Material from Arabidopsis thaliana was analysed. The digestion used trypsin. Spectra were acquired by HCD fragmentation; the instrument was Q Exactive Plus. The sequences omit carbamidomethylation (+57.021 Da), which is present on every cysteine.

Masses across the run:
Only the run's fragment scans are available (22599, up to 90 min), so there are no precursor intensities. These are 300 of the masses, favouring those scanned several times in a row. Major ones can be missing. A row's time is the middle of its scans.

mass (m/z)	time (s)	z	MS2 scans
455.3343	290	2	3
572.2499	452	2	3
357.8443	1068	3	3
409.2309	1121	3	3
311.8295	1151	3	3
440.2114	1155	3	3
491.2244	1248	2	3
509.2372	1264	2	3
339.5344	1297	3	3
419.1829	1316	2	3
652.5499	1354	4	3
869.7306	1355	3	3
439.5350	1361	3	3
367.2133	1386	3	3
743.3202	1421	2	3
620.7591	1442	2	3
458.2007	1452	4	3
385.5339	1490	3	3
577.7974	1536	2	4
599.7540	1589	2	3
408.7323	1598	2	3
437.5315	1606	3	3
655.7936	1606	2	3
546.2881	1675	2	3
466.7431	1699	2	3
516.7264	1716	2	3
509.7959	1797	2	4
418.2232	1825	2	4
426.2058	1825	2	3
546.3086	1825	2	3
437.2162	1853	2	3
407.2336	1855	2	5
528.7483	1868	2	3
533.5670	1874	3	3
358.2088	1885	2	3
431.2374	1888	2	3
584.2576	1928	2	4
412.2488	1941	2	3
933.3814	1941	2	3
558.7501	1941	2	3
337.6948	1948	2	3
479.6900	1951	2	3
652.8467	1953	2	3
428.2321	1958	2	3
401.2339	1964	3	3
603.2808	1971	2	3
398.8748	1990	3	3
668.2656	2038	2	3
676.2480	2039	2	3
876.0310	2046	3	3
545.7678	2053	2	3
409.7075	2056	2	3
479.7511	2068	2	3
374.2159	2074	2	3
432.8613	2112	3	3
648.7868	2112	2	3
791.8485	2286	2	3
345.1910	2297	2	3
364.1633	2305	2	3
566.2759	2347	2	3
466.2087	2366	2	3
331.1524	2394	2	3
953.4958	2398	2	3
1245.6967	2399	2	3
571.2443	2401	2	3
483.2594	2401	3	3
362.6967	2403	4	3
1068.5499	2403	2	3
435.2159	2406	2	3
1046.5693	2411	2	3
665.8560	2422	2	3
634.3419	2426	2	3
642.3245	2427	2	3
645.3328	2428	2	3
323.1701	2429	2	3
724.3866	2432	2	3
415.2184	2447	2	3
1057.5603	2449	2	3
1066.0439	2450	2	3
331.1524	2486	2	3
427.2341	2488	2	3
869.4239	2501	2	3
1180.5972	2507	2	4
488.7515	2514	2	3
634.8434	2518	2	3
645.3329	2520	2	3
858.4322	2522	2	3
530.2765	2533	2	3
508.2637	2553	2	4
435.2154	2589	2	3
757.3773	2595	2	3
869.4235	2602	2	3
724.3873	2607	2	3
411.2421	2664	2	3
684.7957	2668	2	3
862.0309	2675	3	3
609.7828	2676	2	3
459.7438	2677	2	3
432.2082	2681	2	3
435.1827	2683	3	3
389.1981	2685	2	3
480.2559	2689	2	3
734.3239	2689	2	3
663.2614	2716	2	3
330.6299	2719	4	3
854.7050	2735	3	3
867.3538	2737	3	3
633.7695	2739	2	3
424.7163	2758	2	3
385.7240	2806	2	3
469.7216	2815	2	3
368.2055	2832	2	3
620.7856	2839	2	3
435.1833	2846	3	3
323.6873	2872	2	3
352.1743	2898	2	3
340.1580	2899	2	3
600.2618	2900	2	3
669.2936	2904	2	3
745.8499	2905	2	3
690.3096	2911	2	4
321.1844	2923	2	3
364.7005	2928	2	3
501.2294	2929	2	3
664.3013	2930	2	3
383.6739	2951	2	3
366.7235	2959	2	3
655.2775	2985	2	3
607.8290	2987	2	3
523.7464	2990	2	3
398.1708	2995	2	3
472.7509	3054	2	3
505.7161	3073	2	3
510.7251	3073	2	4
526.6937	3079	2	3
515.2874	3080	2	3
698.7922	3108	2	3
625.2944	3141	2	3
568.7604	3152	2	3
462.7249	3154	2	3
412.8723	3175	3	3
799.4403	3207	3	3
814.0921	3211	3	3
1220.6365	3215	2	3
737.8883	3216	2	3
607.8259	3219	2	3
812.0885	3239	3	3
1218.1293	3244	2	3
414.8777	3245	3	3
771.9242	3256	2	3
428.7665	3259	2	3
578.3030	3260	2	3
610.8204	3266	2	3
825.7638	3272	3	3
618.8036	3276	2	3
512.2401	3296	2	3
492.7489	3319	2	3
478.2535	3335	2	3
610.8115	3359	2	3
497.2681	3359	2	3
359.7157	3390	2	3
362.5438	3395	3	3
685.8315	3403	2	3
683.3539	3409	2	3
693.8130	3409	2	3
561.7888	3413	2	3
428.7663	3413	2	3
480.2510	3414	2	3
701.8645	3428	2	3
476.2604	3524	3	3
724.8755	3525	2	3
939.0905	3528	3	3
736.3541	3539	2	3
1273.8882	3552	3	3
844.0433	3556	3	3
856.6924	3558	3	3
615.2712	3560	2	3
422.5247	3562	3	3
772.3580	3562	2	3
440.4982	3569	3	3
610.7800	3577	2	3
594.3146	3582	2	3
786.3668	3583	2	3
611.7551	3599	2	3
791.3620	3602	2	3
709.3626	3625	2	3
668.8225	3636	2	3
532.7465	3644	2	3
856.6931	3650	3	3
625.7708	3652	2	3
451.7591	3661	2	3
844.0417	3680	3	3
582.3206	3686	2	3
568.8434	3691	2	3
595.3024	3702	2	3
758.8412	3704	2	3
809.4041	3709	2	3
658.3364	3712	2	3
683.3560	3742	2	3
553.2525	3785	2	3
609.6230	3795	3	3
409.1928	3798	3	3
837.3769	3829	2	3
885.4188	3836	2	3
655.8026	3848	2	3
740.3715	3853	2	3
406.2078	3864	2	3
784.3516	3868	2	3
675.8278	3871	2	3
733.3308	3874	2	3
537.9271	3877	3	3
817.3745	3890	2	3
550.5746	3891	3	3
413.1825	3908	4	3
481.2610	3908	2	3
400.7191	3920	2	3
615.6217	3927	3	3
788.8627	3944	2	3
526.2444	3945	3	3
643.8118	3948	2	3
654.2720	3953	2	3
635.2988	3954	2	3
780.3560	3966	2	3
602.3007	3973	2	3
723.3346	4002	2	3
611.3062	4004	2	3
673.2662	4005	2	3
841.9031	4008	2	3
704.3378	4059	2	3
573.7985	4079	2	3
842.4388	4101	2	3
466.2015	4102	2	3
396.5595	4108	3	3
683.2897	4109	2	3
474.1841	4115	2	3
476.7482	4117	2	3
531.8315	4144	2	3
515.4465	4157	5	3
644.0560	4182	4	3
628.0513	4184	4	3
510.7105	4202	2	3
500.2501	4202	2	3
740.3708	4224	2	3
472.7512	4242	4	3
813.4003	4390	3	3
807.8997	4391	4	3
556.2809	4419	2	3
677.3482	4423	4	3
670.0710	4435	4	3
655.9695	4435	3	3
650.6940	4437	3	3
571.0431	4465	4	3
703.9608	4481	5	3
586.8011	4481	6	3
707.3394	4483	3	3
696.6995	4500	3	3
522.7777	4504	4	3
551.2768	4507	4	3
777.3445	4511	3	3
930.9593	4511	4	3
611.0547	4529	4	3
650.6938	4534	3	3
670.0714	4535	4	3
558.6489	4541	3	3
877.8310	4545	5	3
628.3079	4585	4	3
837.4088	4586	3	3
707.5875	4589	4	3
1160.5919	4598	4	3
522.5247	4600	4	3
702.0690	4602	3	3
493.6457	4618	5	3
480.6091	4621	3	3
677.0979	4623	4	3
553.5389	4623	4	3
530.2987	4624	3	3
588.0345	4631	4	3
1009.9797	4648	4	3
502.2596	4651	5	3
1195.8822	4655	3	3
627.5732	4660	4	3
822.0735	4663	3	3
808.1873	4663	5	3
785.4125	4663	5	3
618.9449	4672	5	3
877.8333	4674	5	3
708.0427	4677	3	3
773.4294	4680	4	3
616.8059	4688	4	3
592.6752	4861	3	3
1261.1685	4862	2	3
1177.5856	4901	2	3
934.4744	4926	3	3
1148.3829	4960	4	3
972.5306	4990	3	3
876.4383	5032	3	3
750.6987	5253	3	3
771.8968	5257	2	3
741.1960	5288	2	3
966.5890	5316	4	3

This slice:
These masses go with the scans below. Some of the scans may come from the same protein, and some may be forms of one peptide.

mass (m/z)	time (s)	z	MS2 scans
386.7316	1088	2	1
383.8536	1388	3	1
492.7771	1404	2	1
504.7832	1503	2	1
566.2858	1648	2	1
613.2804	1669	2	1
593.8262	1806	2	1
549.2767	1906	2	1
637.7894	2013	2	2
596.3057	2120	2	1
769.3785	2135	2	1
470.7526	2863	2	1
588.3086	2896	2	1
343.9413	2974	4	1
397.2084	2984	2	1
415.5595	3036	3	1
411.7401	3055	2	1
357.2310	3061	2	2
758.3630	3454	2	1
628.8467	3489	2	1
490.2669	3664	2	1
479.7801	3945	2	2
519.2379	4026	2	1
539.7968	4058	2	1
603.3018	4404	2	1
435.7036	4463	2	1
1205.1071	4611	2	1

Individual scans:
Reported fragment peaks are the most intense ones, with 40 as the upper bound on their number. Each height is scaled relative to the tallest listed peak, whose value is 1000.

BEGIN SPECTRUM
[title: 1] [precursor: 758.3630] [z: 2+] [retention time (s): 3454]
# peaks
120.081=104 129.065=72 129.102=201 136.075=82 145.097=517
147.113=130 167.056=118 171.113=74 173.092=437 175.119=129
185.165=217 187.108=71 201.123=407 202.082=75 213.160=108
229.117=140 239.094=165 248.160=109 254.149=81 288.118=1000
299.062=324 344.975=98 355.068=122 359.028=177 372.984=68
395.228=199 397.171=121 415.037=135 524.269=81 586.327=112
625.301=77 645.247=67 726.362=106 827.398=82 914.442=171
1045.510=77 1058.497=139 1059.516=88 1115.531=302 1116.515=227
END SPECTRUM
Annotated peaks: 147.113 y1 +K, 248.160 y2 +T, 395.228 y3 +F, 524.269 y4 +E, 726.362 y6 +TT, 914.442 y8 +ST, 1058.497 y10 +GS, 1115.531 y11 +G, 173.092 b2 +TA, 288.118 b3 +D, 129.102 y1-H2O, 145.097 a2, 171.113 int LG, 201.123 int DL-CO, 202.082 int GGS, 229.117 int DL, 120.081 imm(F)
First choice: TADLGGSSTTTEFTK
ID confidence: 0.99
Protein: Isocitrate dehydrogenase [NAD] catalytic subunit 5, mitochondrial (IDH5, Q945K7)

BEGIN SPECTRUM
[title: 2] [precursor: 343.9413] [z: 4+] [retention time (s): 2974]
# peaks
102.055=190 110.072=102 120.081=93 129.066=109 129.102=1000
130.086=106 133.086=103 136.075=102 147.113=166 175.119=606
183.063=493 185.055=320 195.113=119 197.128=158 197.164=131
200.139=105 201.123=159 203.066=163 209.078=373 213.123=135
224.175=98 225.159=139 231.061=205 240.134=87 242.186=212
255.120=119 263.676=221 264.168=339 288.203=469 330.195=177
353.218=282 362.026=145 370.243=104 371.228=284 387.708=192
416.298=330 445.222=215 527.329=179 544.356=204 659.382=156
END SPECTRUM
Annotated peaks: 175.119 y1 +R, 288.203 y2 +L, 416.298 y3 +K, 544.356 y4 +Q, 659.382 y5 +D, 330.195 y5^2+, 387.708 y6^2+ +D, 445.222 y7^2+ +D, 242.186 b2 +KL, 371.228 b3 +E, 200.139 y3-NH3^2+, 527.329 y4-NH3, 264.168 y4-NH3^2+, 224.175 b2-H2O, 225.159 b2-NH3, 353.218 b3-H2O, 203.066 int DD-CO, 231.061 int DD, 370.243 int QKL, 102.055 imm(E)
First choice: KLEIDDDQKLR
ID confidence: 0.99
Protein: Small ribosomal subunit protein eS6y (RPS6B, P51430) (or a close relative)

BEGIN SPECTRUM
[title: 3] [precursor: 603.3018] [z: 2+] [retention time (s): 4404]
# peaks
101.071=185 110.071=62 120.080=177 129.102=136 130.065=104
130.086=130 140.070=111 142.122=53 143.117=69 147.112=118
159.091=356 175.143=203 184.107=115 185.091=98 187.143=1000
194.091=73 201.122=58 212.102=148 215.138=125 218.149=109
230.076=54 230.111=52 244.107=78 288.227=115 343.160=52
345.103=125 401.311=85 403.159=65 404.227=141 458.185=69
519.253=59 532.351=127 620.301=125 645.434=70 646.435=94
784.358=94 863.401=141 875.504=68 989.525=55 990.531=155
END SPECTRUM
Annotated peaks: 147.112 y1 +K, 218.149 y2 +A, 404.227 y3 +W, 519.253 y4 +D, 620.301 y5 +T, 863.401 y7 +GW, 230.111 b2 +QT, 129.102 y1-H2O, 130.086 y1-NH3, 201.122 y2-NH3, 212.102 b2-H2O, 784.358 b7-H2O, 101.071 a1, 403.159 int WTD, 159.091 imm(W)
First choice: QTIGWTDWAK
ID confidence: 0.99
Protein: Dicarboxylate transporter 1, chloroplastic (DIT1, Q9LXV3)

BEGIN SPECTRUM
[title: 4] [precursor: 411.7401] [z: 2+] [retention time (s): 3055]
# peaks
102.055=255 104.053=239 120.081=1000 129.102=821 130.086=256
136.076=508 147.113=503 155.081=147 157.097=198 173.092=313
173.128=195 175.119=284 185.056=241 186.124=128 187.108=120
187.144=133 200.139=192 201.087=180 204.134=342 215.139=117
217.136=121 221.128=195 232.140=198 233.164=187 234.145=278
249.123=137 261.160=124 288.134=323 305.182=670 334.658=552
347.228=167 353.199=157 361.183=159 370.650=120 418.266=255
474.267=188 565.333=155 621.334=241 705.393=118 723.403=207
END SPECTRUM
Annotated peaks: 147.113 y1 +K, 204.134 y2 +G, 305.182 y3 +T, 418.266 y4 +I, 565.333 y5 +F, 723.403 y7 +GT, 157.097 b2 +VG, 130.086 y1-NH3, 186.124 y2-H2O, 187.108 y2-NH3, 705.393 y7-H2O, 353.199 y7-H2O^2+, 129.102 a2, 187.144 int IT-CO, 215.139 int IT, 221.128 int TF-CO, 233.164 int FI-CO, 249.123 int TF, 261.160 int FI, 120.081 imm(F)
First choice: VGTFITGK
ID confidence: 0.99
Protein: NDR1/HIN1-like protein 1 (NHL1, Q9SRN0)

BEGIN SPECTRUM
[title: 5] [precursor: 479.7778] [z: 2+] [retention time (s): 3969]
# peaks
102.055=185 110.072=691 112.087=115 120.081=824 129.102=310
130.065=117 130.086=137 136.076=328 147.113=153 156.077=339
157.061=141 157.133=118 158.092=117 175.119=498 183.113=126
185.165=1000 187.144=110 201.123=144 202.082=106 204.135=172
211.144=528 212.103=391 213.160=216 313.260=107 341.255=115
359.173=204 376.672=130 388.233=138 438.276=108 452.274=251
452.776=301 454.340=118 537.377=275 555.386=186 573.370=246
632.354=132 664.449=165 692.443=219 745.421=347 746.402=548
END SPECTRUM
Annotated peaks: 175.119 y1 +R, 388.233 y3 +VN, 632.354 y5 +ML, 746.402 y6 +N, 213.160 b2 +LV, 158.092 y1-NH3, 185.165 a2, 359.173 int NML, 112.087 imm(R-NH3)
First choice: LVNMLVNR
ID confidence: 0.70
Protein: Small ribosomal subunit protein uS7cz/uS7cy (rps7-A, P61841), if the peptide is right

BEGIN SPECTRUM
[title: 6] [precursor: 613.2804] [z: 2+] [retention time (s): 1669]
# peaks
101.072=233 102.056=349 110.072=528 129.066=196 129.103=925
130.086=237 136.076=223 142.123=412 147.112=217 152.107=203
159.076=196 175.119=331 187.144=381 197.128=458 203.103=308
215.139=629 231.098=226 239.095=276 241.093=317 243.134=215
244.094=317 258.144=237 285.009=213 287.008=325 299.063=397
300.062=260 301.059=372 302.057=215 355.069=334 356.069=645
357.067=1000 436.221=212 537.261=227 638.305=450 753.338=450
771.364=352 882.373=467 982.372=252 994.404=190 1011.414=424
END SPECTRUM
Annotated peaks: 175.119 y1 +R, 436.221 y4 +SSS, 537.261 y5 +T, 638.305 y6 +T, 753.338 y7 +D, 882.373 y8 +E, 1011.414 y9 +E, 215.139 b2 +LT, 994.404 y9-NH3, 197.128 b2-H2O, 187.144 a2, 102.056 imm(E)
First choice: LTEEDTTSSSR
ID confidence: 0.99
Protein: At1g80930/F23A5_23 (At1g80930, Q9SAG7)

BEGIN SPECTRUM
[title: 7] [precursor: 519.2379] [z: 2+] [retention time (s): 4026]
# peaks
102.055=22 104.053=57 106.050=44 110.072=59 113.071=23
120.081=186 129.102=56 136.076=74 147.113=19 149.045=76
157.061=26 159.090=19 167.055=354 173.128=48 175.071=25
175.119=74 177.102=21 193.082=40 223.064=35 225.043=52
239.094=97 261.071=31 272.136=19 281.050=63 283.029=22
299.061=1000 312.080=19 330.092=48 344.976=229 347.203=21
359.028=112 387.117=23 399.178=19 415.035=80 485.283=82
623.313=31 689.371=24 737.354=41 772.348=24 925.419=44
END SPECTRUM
Annotated peaks: 106.050 y1 +S, 193.082 y2 +S, 399.178 b4, 175.071 y2-H2O, 177.102 a2, 102.055 imm(E), 110.072 imm(H), 120.081 imm(F)
First choice: GFGHVEFASS
ID confidence: 0.65
Protein: Nucleolin 1 (NUCL1, Q9FVQ1), if the peptide is right

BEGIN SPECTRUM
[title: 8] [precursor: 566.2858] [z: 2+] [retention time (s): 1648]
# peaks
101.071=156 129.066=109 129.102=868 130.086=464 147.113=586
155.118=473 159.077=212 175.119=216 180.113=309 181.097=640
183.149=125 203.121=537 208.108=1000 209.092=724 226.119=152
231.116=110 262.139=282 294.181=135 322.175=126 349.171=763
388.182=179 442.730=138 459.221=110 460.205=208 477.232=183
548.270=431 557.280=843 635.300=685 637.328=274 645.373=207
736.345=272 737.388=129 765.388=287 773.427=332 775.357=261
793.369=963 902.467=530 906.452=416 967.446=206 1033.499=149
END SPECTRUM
Annotated peaks: 147.113 y1 +K, 262.139 y2 +D, 349.171 y3 +S, 477.232 y4 +Q, 548.270 y5 +A, 635.300 y6 +S, 736.345 y7 +T, 793.369 y8 +G, 906.452 y9 +I, 226.119 b2 +QP, 129.102 y1-H2O, 130.086 y1-NH3, 459.221 y4-H2O, 460.205 y4-NH3, 775.357 y8-H2O, 388.182 y8-H2O^2+, 208.108 b2-H2O, 209.092 b2-NH3, 322.175 b3-NH3, 637.328 b7-H2O, 765.388 b8-H2O, 967.446 b10-H2O, 101.071 a1, 557.280 precursor-H2O^2+, 159.077 int GT
First choice: QPIGTSAQSDK
ID confidence: 0.99
Protein: Aquaporin PIP1-1 (PIP1-1, P61837) (or a close relative)

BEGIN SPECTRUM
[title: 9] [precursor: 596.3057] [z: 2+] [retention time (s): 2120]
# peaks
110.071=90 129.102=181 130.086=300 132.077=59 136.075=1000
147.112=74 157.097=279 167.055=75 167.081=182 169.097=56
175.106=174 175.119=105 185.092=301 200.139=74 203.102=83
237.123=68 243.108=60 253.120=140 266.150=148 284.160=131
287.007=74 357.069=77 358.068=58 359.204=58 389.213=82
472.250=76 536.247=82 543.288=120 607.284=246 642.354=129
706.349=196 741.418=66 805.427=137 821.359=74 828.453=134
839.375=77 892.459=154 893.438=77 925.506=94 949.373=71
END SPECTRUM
Annotated peaks: 147.112 y1 +K, 389.213 y3 +NQ, 536.247 y4 +M(+15.99), 607.284 y5 +A, 706.349 y6 +V, 805.427 y7 +V, 892.459 y8 +S, 203.102 b2 +TT, 129.102 y1-H2O, 130.086 y1-NH3, 472.250 y4-CH4SO, 543.288 y5-CH4SO, 642.354 y6-CH4SO, 741.418 y7-CH4SO, 828.453 y8-CH4SO, 925.506 y9-CH4SO, 185.092 b2-H2O, 175.106 a2, 266.150 int PSV-H2O, 284.160 int PSV
First choice: TTPSVVAM(+15.99)NQK
ID confidence: 0.99
Protein: Heat shock 70 kDa protein 9, mitochondrial (HSP70-9, Q8GUM2)

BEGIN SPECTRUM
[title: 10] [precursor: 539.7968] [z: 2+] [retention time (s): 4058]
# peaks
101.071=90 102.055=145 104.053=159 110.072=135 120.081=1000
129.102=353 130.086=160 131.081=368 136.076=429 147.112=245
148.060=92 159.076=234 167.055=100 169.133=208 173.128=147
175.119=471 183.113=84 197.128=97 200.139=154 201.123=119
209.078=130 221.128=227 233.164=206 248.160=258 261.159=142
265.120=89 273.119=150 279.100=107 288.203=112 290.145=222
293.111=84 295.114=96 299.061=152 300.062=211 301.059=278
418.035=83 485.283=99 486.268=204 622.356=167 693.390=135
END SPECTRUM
Annotated peaks: 147.112 y1 +K, 622.356 y5, 693.390 y6 +A, 159.076 b2 +SA, 273.119 b3 +N, 129.102 y1-H2O, 130.086 y1-NH3, 131.081 a2, 120.081 imm(F)
First choice: SANLAFNTIK
ID confidence: 0.99
Protein: Dicarboxylate transporter 1, chloroplastic (DIT1, Q9LXV3)

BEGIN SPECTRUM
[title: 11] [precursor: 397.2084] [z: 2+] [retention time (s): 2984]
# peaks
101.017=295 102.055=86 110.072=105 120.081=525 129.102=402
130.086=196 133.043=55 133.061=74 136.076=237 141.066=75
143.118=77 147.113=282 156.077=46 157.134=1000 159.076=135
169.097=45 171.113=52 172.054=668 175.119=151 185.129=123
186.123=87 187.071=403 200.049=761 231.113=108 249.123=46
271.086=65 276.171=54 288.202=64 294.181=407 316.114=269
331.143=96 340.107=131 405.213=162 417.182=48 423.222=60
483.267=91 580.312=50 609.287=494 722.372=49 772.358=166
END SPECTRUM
Annotated peaks: 147.113 y1 +K, 294.181 y2 +F, 423.222 y3 +E, 609.287 y5 +GE, 722.372 y6 +L, 185.129 b2 +AL, 129.102 y1-H2O, 130.086 y1-NH3, 276.171 y2-H2O, 405.213 y3-H2O, 157.134 a2, 143.118 int LG-CO, 159.076 int GE-CO, 171.113 int LG, 187.071 int GE, 316.114 int GEE, 102.055 imm(E), 120.081 imm(F)
First choice: ALGEEFK
ID confidence: 0.99
Protein: Small ribosomal subunit protein eS6y (RPS6B, P51430) (or a close relative)

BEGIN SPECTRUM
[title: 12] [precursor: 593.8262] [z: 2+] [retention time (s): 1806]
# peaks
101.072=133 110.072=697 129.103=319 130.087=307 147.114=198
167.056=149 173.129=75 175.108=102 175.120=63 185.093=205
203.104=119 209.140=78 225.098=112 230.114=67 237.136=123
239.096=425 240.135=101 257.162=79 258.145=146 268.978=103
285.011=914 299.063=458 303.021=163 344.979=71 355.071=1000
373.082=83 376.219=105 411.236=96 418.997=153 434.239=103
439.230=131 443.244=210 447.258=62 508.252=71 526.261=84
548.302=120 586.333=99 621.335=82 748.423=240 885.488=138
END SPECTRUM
Annotated peaks: 147.114 y1 +K, 376.219 y3 +TQ, 447.258 y4 +A, 548.302 y5 +T, 748.423 y7 +SI, 885.488 y8 +H, 443.244 y8^2+, 203.104 b2 +TT, 439.230 b4 +VH, 526.261 b5 +S, 129.103 y1-H2O, 130.087 y1-NH3, 257.162 y2-H2O, 258.145 y2-NH3, 434.239 y8-H2O^2+, 185.093 b2-H2O, 508.252 b5-H2O, 621.335 b6-H2O, 175.108 a2, 411.236 a4, 101.072 imm(Q), 110.072 imm(H)
First choice: TTVHSITATQK
ID confidence: 0.99
Protein: Glyceraldehyde-3-phosphate dehydrogenase GAPC1, cytosolic (GAPC1, P25858) (or a close relative)

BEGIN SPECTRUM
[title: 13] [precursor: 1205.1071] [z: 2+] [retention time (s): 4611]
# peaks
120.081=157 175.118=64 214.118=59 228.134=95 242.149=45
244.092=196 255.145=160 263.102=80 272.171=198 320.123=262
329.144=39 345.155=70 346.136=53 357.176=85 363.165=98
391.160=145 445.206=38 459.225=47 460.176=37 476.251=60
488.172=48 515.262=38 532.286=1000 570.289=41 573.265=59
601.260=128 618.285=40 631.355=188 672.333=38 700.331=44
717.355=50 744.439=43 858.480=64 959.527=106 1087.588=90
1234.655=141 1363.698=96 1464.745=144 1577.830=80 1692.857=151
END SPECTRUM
Annotated peaks: 175.118 y1 +R, 272.171 y2 +P, 532.286 y4 +PY, 631.355 y5 +V, 744.439 y6 +L, 858.480 y7 +N, 959.527 y8 +T, 1087.588 y9 +Q, 1234.655 y10 +F, 1363.698 y11 +E, 1464.745 y12 +T, 1577.830 y13 +I, 1692.857 y14 +D, 263.102 b2 +FD, 320.123 b3 +G, 391.160 b4 +A, 618.285 b6 +IN, 717.355 b7 +V, 255.145 y2-NH3, 515.262 y4-NH3, 601.260 b6-NH3, 700.331 b7-NH3, 363.165 a4, 214.118 int NV, 228.134 int IN, 242.149 int GAI, 244.092 int DGA, 329.144 int NVD, 357.176 int DGAI, 120.081 imm(F)
First choice: FDGAINVDITEFQTNLVPYPR
ID confidence: 0.99
Protein: Tubulin alpha-5 chain (TUBA5, B9DHQ0) (or a close relative)

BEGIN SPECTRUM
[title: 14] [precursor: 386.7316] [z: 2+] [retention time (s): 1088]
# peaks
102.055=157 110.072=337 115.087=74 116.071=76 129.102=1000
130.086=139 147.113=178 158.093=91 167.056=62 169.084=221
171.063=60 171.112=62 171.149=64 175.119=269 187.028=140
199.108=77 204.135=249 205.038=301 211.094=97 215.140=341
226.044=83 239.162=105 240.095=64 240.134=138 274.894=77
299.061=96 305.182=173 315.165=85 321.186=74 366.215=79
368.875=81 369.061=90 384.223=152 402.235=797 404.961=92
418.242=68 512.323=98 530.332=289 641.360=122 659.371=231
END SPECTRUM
Annotated peaks: 147.113 y1 +K, 204.135 y2 +G, 305.182 y3 +T, 402.235 y4 +P, 530.332 y5 +K, 659.371 y6 +E, 129.102 y1-H2O, 130.086 y1-NH3, 384.223 y4-H2O, 512.323 y5-H2O, 641.360 y6-H2O, 321.186 y6-H2O^2+, 215.140 a2, 171.112 int PT-CO, 199.108 int PT, 102.055 imm(E)
First choice: LEKPTGK
ID confidence: 0.99
Protein: At3g63160 (OEP6, Q9M1X3)

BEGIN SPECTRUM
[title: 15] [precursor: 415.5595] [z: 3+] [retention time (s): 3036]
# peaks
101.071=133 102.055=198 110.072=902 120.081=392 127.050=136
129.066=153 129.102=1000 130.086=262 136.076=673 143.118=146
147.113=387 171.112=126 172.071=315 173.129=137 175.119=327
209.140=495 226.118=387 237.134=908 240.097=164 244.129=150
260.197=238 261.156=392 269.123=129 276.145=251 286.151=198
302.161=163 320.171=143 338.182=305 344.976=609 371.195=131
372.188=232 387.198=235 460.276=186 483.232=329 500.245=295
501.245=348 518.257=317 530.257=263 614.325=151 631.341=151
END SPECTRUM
Annotated peaks: 147.113 y1 +K, 261.156 y2 +N, 518.257 y4 +EQ, 631.341 y5 +I, 237.134 b2 +HV, 338.182 b3 +T, 501.245 b4 +Y, 614.325 b5 +L, 129.102 y1-H2O, 130.086 y1-NH3, 244.129 y2-NH3, 372.188 y3-NH3, 500.245 y4-H2O, 320.171 b3-H2O, 483.232 b4-H2O, 209.140 a2, 371.195 int IEQ, 101.071 imm(Q), 102.055 imm(E), 110.072 imm(H), 136.076 imm(Y)
First choice: HVTYLIEQNK
ID confidence: 0.99
Protein: Large ribosomal subunit protein eL8z (RPL7AA, P49692) (or a close relative)

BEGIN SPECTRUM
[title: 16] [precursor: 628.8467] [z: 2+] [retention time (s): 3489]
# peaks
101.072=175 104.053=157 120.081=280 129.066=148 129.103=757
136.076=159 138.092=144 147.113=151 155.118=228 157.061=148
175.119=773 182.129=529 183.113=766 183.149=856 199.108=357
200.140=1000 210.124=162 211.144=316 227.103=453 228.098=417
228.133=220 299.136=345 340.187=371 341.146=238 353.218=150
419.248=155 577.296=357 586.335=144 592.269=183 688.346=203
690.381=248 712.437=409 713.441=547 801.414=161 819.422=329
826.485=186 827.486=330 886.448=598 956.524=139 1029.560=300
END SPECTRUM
Annotated peaks: 147.113 y1 +K, 577.296 y6, 690.381 y7 +I, 819.422 y8 +E, 1029.560 y10 +PI, 228.133 b2 +QV, 129.103 y1-H2O, 801.414 y8-H2O, 210.124 b2-H2O, 101.072 a1, 200.140 a2, 340.187 int PIE
First choice: QVPIEIGSTQGK
ID confidence: 0.90
Protein: Small ribosomal subunit protein uS7cz/uS7cy (rps7-A, P61841)

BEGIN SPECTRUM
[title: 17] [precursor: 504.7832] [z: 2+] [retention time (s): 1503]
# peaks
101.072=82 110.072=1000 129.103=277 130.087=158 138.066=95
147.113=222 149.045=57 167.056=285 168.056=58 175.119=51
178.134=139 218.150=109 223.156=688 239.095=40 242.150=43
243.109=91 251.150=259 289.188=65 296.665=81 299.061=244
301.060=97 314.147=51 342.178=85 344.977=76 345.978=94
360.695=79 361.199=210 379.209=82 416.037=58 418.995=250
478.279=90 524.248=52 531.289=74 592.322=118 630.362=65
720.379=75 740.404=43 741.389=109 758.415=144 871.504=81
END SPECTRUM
Annotated peaks: 147.113 y1 +K, 218.150 y2 +A, 289.188 y3 +A, 531.289 y5 +NQ, 630.362 y6 +V, 758.415 y7 +Q, 871.504 y8 +I, 251.150 b2 +HI, 379.209 b3 +Q, 478.279 b4 +V, 592.322 b5 +N, 296.665 b5^2+, 720.379 b6 +Q, 360.695 b6^2+, 129.103 y1-H2O, 130.087 y1-NH3, 741.389 y7-NH3, 361.199 b3-H2O, 223.156 a2, 242.150 int IQ, 243.109 int NQ, 314.147 int NQA, 342.178 int QVN, 101.072 imm(Q), 110.072 imm(H)
First choice: HIQVNQAAK
ID confidence: 0.99
Protein: Large ribosomal subunit protein uL22z (RPL17A, Q93VI3) (or a close relative)

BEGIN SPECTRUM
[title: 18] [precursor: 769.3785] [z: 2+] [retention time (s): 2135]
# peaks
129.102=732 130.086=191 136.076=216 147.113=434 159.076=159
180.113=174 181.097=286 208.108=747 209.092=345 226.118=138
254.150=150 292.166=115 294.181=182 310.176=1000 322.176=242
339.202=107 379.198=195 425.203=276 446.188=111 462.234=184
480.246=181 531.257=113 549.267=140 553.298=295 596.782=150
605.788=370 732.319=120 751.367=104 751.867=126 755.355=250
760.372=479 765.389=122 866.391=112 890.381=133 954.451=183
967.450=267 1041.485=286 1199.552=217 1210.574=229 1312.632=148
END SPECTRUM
Compared with scan 8, this peptide measures about 406.19 Da heavier. Shared peaks include that scan's b2 and y1. Shifted by that mass: scan 8's y3 to 755.355 (y6 here), y5 to 954.451 (y8 here), y6 to 1041.485 (y9 here), y8 to 1199.552 (y11 here), y9 to 1312.632 (y12 here).
Annotated peaks: 147.113 y1 +K, 310.176 y2 +Y, 425.203 y3 +D, 553.298 y4 +K, 755.355 y6 +SD, 954.451 y8 +AQ, 1041.485 y9 +S, 1199.552 y11 +GT, 1312.632 y12 +I, 226.118 b2 +QP, 339.202 b3 +I, 129.102 y1-H2O, 130.086 y1-NH3, 292.166 y2-H2O, 866.391 y7-NH3, 208.108 b2-H2O, 209.092 b2-NH3, 322.176 b3-NH3, 379.198 b4-NH3, 480.246 b5-NH3, 765.389 b8-H2O, 967.450 b10-H2O, 1210.574 b12-H2O, 605.788 b12-H2O^2+, 760.372 precursor-H2O^2+, 159.076 int GT, 446.188 int SDKD, 136.076 imm(Y)
First choice: QPIGTSAQSDKDYK
ID confidence: 0.99
Protein: Aquaporin PIP1-1 (PIP1-1, P61837) (or a close relative)

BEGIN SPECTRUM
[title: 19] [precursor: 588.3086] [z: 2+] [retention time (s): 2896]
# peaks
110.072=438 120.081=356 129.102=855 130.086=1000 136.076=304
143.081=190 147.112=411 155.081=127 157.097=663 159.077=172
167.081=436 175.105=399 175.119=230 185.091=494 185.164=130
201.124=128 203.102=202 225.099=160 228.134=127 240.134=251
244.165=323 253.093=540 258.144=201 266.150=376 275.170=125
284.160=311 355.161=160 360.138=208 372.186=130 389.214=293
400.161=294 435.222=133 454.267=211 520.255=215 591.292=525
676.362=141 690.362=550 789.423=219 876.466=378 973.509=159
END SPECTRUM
Relative to scan 9, the neutral mass is about 15.99 Da lighter. Shared peaks include that scan's b2, y1 and y3. Shifted by that mass: scan 9's y4 to 520.255, y5 to 591.292, y6 to 690.362, y7 to 789.423, y8 to 876.466.
Annotated peaks: 147.112 y1 +K, 275.170 y2 +Q, 389.214 y3 +N, 520.255 y4 +M, 591.292 y5 +A, 690.362 y6 +V, 789.423 y7 +V, 876.466 y8 +S, 973.509 y9 +P, 203.102 b2 +TT, 129.102 y1-H2O, 130.086 y1-NH3, 258.144 y2-NH3, 372.186 y3-NH3, 185.091 b2-H2O, 175.105 a2, 266.150 int PSV-H2O, 284.160 int PSV, 454.267 int PSVVA
First choice: TTPSVVAMNQK
ID confidence: 0.99
Protein: Heat shock 70 kDa protein 9, mitochondrial (HSP70-9, Q8GUM2)

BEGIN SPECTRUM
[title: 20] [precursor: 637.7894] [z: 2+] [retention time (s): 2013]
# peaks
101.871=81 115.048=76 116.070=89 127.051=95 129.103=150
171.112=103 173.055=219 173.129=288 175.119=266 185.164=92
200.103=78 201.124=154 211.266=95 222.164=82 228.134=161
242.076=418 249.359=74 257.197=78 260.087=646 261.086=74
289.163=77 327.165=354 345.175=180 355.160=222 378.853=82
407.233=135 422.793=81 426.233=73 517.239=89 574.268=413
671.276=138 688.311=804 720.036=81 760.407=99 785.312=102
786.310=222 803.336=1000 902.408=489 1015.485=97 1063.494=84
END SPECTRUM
Annotated peaks: 175.119 y1 +R, 289.163 y2 +N, 517.239 y4 +NN, 574.268 y5 +G, 688.311 y6 +N, 803.336 y7 +D, 902.408 y8 +V, 1015.485 y9 +L, 173.055 b2 +GD, 260.087 b3 +S, 671.276 y6-NH3, 786.310 y7-NH3, 242.076 b3-H2O, 355.160 b4-H2O, 173.129 int SL-CO, 201.124 int SL
First choice: GDSLVDNGNNNR
ID confidence: 0.99
Protein: hypothetical protein (AT9943_LOCUS2847, A0A7G2DZ50) (or a close relative)

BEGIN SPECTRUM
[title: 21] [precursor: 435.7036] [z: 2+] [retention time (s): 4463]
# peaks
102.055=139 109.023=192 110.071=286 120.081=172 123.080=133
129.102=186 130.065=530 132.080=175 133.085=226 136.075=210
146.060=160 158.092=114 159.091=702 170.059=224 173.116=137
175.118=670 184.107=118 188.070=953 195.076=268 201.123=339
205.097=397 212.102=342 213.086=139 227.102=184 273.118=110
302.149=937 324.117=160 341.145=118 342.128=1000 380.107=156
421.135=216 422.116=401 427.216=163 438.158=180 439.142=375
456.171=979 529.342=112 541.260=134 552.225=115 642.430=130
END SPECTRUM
Annotated peaks: 205.097 y1 +W, 302.149 y2 +P, 212.102 b2 +NP, 341.145 b3 +E, 456.171 b4 +D, 195.076 b2-NH3, 324.117 b3-NH3, 438.158 b4-H2O, 439.142 b4-NH3, 552.225 b5-NH3, 184.107 a2, 342.128 int PED, 102.055 imm(E), 159.091 imm(W)
First choice: NPEDIPW
ID confidence: 0.98
Protein: Glyceraldehyde-3-phosphate dehydrogenase GAPC1, cytosolic (GAPC1, P25858) (or a close relative)

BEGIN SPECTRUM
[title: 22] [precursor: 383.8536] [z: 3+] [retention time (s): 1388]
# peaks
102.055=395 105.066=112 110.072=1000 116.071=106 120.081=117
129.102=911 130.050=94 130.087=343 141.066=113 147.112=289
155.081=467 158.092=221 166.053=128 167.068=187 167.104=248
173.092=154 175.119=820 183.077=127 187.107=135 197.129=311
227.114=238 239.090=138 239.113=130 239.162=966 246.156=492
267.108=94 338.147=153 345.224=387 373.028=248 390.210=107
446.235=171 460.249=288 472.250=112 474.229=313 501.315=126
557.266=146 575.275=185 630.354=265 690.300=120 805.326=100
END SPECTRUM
Annotated peaks: 175.119 y1 +R, 246.156 y2 +A, 345.224 y3 +V, 460.249 y4 +D, 474.229 b4, 575.275 b5 +T, 690.300 b6 +D, 805.326 b7 +D, 158.092 y1-NH3, 227.114 b2-NH3, 557.266 b5-H2O, 446.235 a4, 102.055 imm(E)
First choice: SRTETDDVAR
ID confidence: 0.99
Protein: At1g80930/F23A5_23 (At1g80930, Q9SAG7)

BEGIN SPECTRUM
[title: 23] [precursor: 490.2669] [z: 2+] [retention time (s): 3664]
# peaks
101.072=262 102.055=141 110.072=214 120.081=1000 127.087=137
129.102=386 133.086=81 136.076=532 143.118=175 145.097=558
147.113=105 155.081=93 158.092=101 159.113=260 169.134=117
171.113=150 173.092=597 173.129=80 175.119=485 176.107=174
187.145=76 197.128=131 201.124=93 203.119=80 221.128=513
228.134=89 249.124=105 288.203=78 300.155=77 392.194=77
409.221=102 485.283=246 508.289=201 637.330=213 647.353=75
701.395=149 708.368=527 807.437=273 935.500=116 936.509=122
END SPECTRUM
Annotated peaks: 175.119 y1 +R, 409.221 y3 +FS, 508.289 y4 +V, 637.330 y5 +E, 708.368 y6 +A, 807.437 y7 +V, 173.092 b2 +TA, 158.092 y1-NH3, 392.194 y3-NH3, 155.081 b2-H2O, 145.097 a2, 143.118 int AV-CO, 171.113 int AV, 300.155 int VAE, 102.055 imm(E), 120.081 imm(F)
First choice: TAVAEVFSR
ID confidence: 0.90
Protein: Tubulin alpha-5 chain (TUBA5, B9DHQ0) (or a close relative)

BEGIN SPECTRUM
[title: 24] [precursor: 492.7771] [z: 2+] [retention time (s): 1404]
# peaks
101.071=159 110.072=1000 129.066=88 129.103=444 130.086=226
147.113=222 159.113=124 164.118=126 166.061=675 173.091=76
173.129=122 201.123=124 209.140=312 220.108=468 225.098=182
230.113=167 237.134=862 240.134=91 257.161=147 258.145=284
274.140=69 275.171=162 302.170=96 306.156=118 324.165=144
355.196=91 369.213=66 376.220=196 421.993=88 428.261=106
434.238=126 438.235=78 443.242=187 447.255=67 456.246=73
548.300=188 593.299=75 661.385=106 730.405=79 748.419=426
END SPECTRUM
Compared with scan 12, the neutral mass is about 202.10 Da lighter. Shared peaks include that scan's y1, y3, y4, y5, y7 and y8^2+. Shifted by that mass: that scan's b4 to 237.134 (b2 here), b5 to 324.165 (b3 here).
Annotated peaks: 147.113 y1 +K, 275.171 y2 +Q, 376.220 y3 +T, 447.255 y4 +A, 548.300 y5 +T, 661.385 y6 +I, 748.419 y7 +S, 443.242 y8^2+ +H, 237.134 b2 +VH, 324.165 b3 +S, 129.103 y1-H2O, 130.086 y1-NH3, 257.161 y2-H2O, 258.145 y2-NH3, 730.405 y7-H2O, 434.238 y8-H2O^2+, 306.156 b3-H2O, 209.140 a2, 173.091 int TA, 173.129 int SI-CO, 201.123 int SI, 225.098 int HS, 230.113 int TQ, 274.140 int TAT, 302.170 int SIT, 101.071 imm(Q), 110.072 imm(H)
First choice: VHSITATQK
ID confidence: 0.99
Protein: Glyceraldehyde-3-phosphate dehydrogenase GAPC1, cytosolic (GAPC1, P25858) (or a close relative)

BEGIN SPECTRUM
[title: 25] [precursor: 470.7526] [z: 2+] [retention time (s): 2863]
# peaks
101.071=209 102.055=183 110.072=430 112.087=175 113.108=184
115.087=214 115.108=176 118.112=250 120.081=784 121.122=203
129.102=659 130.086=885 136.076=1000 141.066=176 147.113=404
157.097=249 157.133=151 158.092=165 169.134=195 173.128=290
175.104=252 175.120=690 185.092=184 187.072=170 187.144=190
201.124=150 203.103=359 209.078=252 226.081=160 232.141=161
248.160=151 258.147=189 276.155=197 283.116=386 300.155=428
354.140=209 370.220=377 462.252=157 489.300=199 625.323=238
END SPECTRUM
Annotated peaks: 147.113 y1 +K, 276.155 y2 +E, 462.252 y4 +SV, 625.323 y5 +Y, 203.103 b2 +TT, 129.102 y1-H2O, 130.086 y1-NH3, 258.147 y2-H2O, 185.092 b2-H2O, 175.104 a2, 102.055 imm(E), 136.076 imm(Y)
First choice: TTIYSVEK
ID confidence: 0.99
Protein: Heat shock 70 kDa protein 9, mitochondrial (HSP70-9, Q8GUM2)

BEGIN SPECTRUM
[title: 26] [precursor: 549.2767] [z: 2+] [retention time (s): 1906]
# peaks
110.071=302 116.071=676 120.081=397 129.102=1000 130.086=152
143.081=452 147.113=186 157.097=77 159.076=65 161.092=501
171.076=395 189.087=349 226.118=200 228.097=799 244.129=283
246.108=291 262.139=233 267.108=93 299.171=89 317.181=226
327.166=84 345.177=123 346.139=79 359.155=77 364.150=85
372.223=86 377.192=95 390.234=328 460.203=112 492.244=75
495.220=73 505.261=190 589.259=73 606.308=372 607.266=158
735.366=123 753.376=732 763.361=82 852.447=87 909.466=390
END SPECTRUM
Annotated peaks: 147.113 y1 +K, 262.139 y2 +D, 390.234 y3 +K, 505.261 y4 +D, 606.308 y5 +T, 753.376 y6 +F, 377.192 y6^2+, 852.447 y7 +V, 909.466 y8 +G, 189.087 b2 +ST, 246.108 b3 +G, 345.177 b4 +V, 492.244 b5 +F, 129.102 y1-H2O, 130.086 y1-NH3, 244.129 y2-H2O, 372.223 y3-H2O, 735.366 y6-H2O, 171.076 b2-H2O, 228.097 b3-H2O, 327.166 b4-H2O, 161.092 a2, 317.181 a4, 157.097 int GV, 159.076 int TG, 346.139 int FTD-H2O, 359.155 int DKD, 364.150 int FTD, 460.203 int TDKD, 120.081 imm(F)
First choice: STGVFTDKDK
ID confidence: 0.99
Protein: Glyceraldehyde-3-phosphate dehydrogenase GAPC1, cytosolic (GAPC1, P25858) (or a close relative)

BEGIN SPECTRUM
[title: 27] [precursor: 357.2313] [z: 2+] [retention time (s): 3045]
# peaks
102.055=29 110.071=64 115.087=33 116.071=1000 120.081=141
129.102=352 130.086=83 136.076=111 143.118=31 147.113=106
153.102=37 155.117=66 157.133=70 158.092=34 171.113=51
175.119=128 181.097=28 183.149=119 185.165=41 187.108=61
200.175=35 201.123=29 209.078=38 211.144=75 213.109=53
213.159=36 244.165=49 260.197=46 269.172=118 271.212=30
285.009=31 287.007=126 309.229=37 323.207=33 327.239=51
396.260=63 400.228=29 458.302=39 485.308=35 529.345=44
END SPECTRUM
Annotated peaks: 116.071 y1 +P, 187.108 y2 +A, 327.239 b3 +KVV, 211.144 b2-NH3, 309.229 b3-H2O, 200.175 a2
First choice: KVVISAP
ID confidence: 0.45
Other possibilities: AAIPTIK (prob. 0.05)
More than one sequence is compatible with the scan.
Protein: Glyceraldehyde-3-phosphate dehydrogenase GAPC1, cytosolic (GAPC1, P25858) (or a close relative), if the peptide is right

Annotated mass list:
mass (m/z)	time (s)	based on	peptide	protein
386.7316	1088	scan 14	LEKPTGK	OEP6
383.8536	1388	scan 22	SRTETDDVAR	At1g80930/F23A5_23 (Q9SAG7)
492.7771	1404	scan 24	VHSITATQK	GAPC1 (or a close relative)
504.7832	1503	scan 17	HIQVNQAAK	RPL17A (or a close relative)
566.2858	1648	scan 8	QPIGTSAQSDK	PIP1-1 (or a close relative)
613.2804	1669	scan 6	LTEEDTTSSSR	At1g80930/F23A5_23 (Q9SAG7)
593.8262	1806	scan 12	TTVHSITATQK	GAPC1 (or a close relative)
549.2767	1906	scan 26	STGVFTDKDK	GAPC1 (or a close relative)
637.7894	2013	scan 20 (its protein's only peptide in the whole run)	GDSLVDNGNNNR	hypothetical protein (A0A7G2DZ50) (or a close relative) (rests on one peptide)
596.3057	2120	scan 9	TTPSVVAM(+15.99)NQK	HSP70-9
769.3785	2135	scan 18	QPIGTSAQSDKDYK	PIP1-1 (or a close relative)
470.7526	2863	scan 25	TTIYSVEK	HSP70-9
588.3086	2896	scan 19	TTPSVVAMNQK	HSP70-9
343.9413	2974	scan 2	KLEIDDDQKLR	RPS6B (or a close relative)
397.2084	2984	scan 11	ALGEEFK	RPS6B (or a close relative)
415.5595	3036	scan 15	HVTYLIEQNK	RPL7AA (or a close relative)
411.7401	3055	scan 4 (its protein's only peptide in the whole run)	VGTFITGK	NHL1 (rests on one peptide)
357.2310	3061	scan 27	KVVISAP (only a guess)	GAPC1 (or a close relative), if the peptide is right
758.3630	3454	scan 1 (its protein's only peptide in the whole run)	TADLGGSSTTTEFTK	IDH5 (rests on one peptide)
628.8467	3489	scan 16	QVPIEIGSTQGK	rps7-A
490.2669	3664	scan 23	TAVAEVFSR	TUBA5 (or a close relative)
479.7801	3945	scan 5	LVNMLVNR (uncertain)	rps7-A, if the peptide is right
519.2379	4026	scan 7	GFGHVEFASS (uncertain)	NUCL1, if the peptide is right
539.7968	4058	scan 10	SANLAFNTIK	DIT1
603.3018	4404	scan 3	QTIGWTDWAK	DIT1
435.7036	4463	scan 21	NPEDIPW	GAPC1 (or a close relative)
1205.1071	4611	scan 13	FDGAINVDITEFQTNLVPYPR	TUBA5 (or a close relative)

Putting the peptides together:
- Scans 2 and 11: 2 peptides of Small ribosomal subunit protein eS6y (RPS6B, P51430). These scans cover residues 15-25 and 40-46 of its 249 residues. Each could also come from a close relative.
- Scans 3 and 10: 2 peptides of Dicarboxylate transporter 1, chloroplastic (DIT1, Q9LXV3). These scans cover residues 285-304 of its 557 residues.
- Scans 6 and 22: 2 peptides of At1g80930/F23A5_23 (At1g80930, Q9SAG7). These scans cover residues 31-40 and 765-775 of its 900 residues.
- Scans 8 and 18: 2 peptides of Aquaporin PIP1-1 (PIP1-1, P61837). These scans cover residues 19-32 of its 286 residues. Each could also come from a close relative.
- Scans 9, 19 and 25: 2 peptides of Heat shock 70 kDa protein 9, mitochondrial (HSP70-9, Q8GUM2). These scans cover residues 85-95 and 585-592 of its 682 residues.
- Scans 12, 21, 24 and 26: 4 peptides of Glyceraldehyde-3-phosphate dehydrogenase GAPC1, cytosolic (GAPC1, P25858). These scans cover residues 85-91, 102-111 and 180-190 of its 338 residues. Each could also come from a close relative. Scan 27 may belong here too.
- Scans 13 and 23: 2 peptides of Tubulin alpha-5 chain (TUBA5, B9DHQ0). These scans cover residues 244-264 and 382-390 of its 450 residues. Each could also come from a close relative.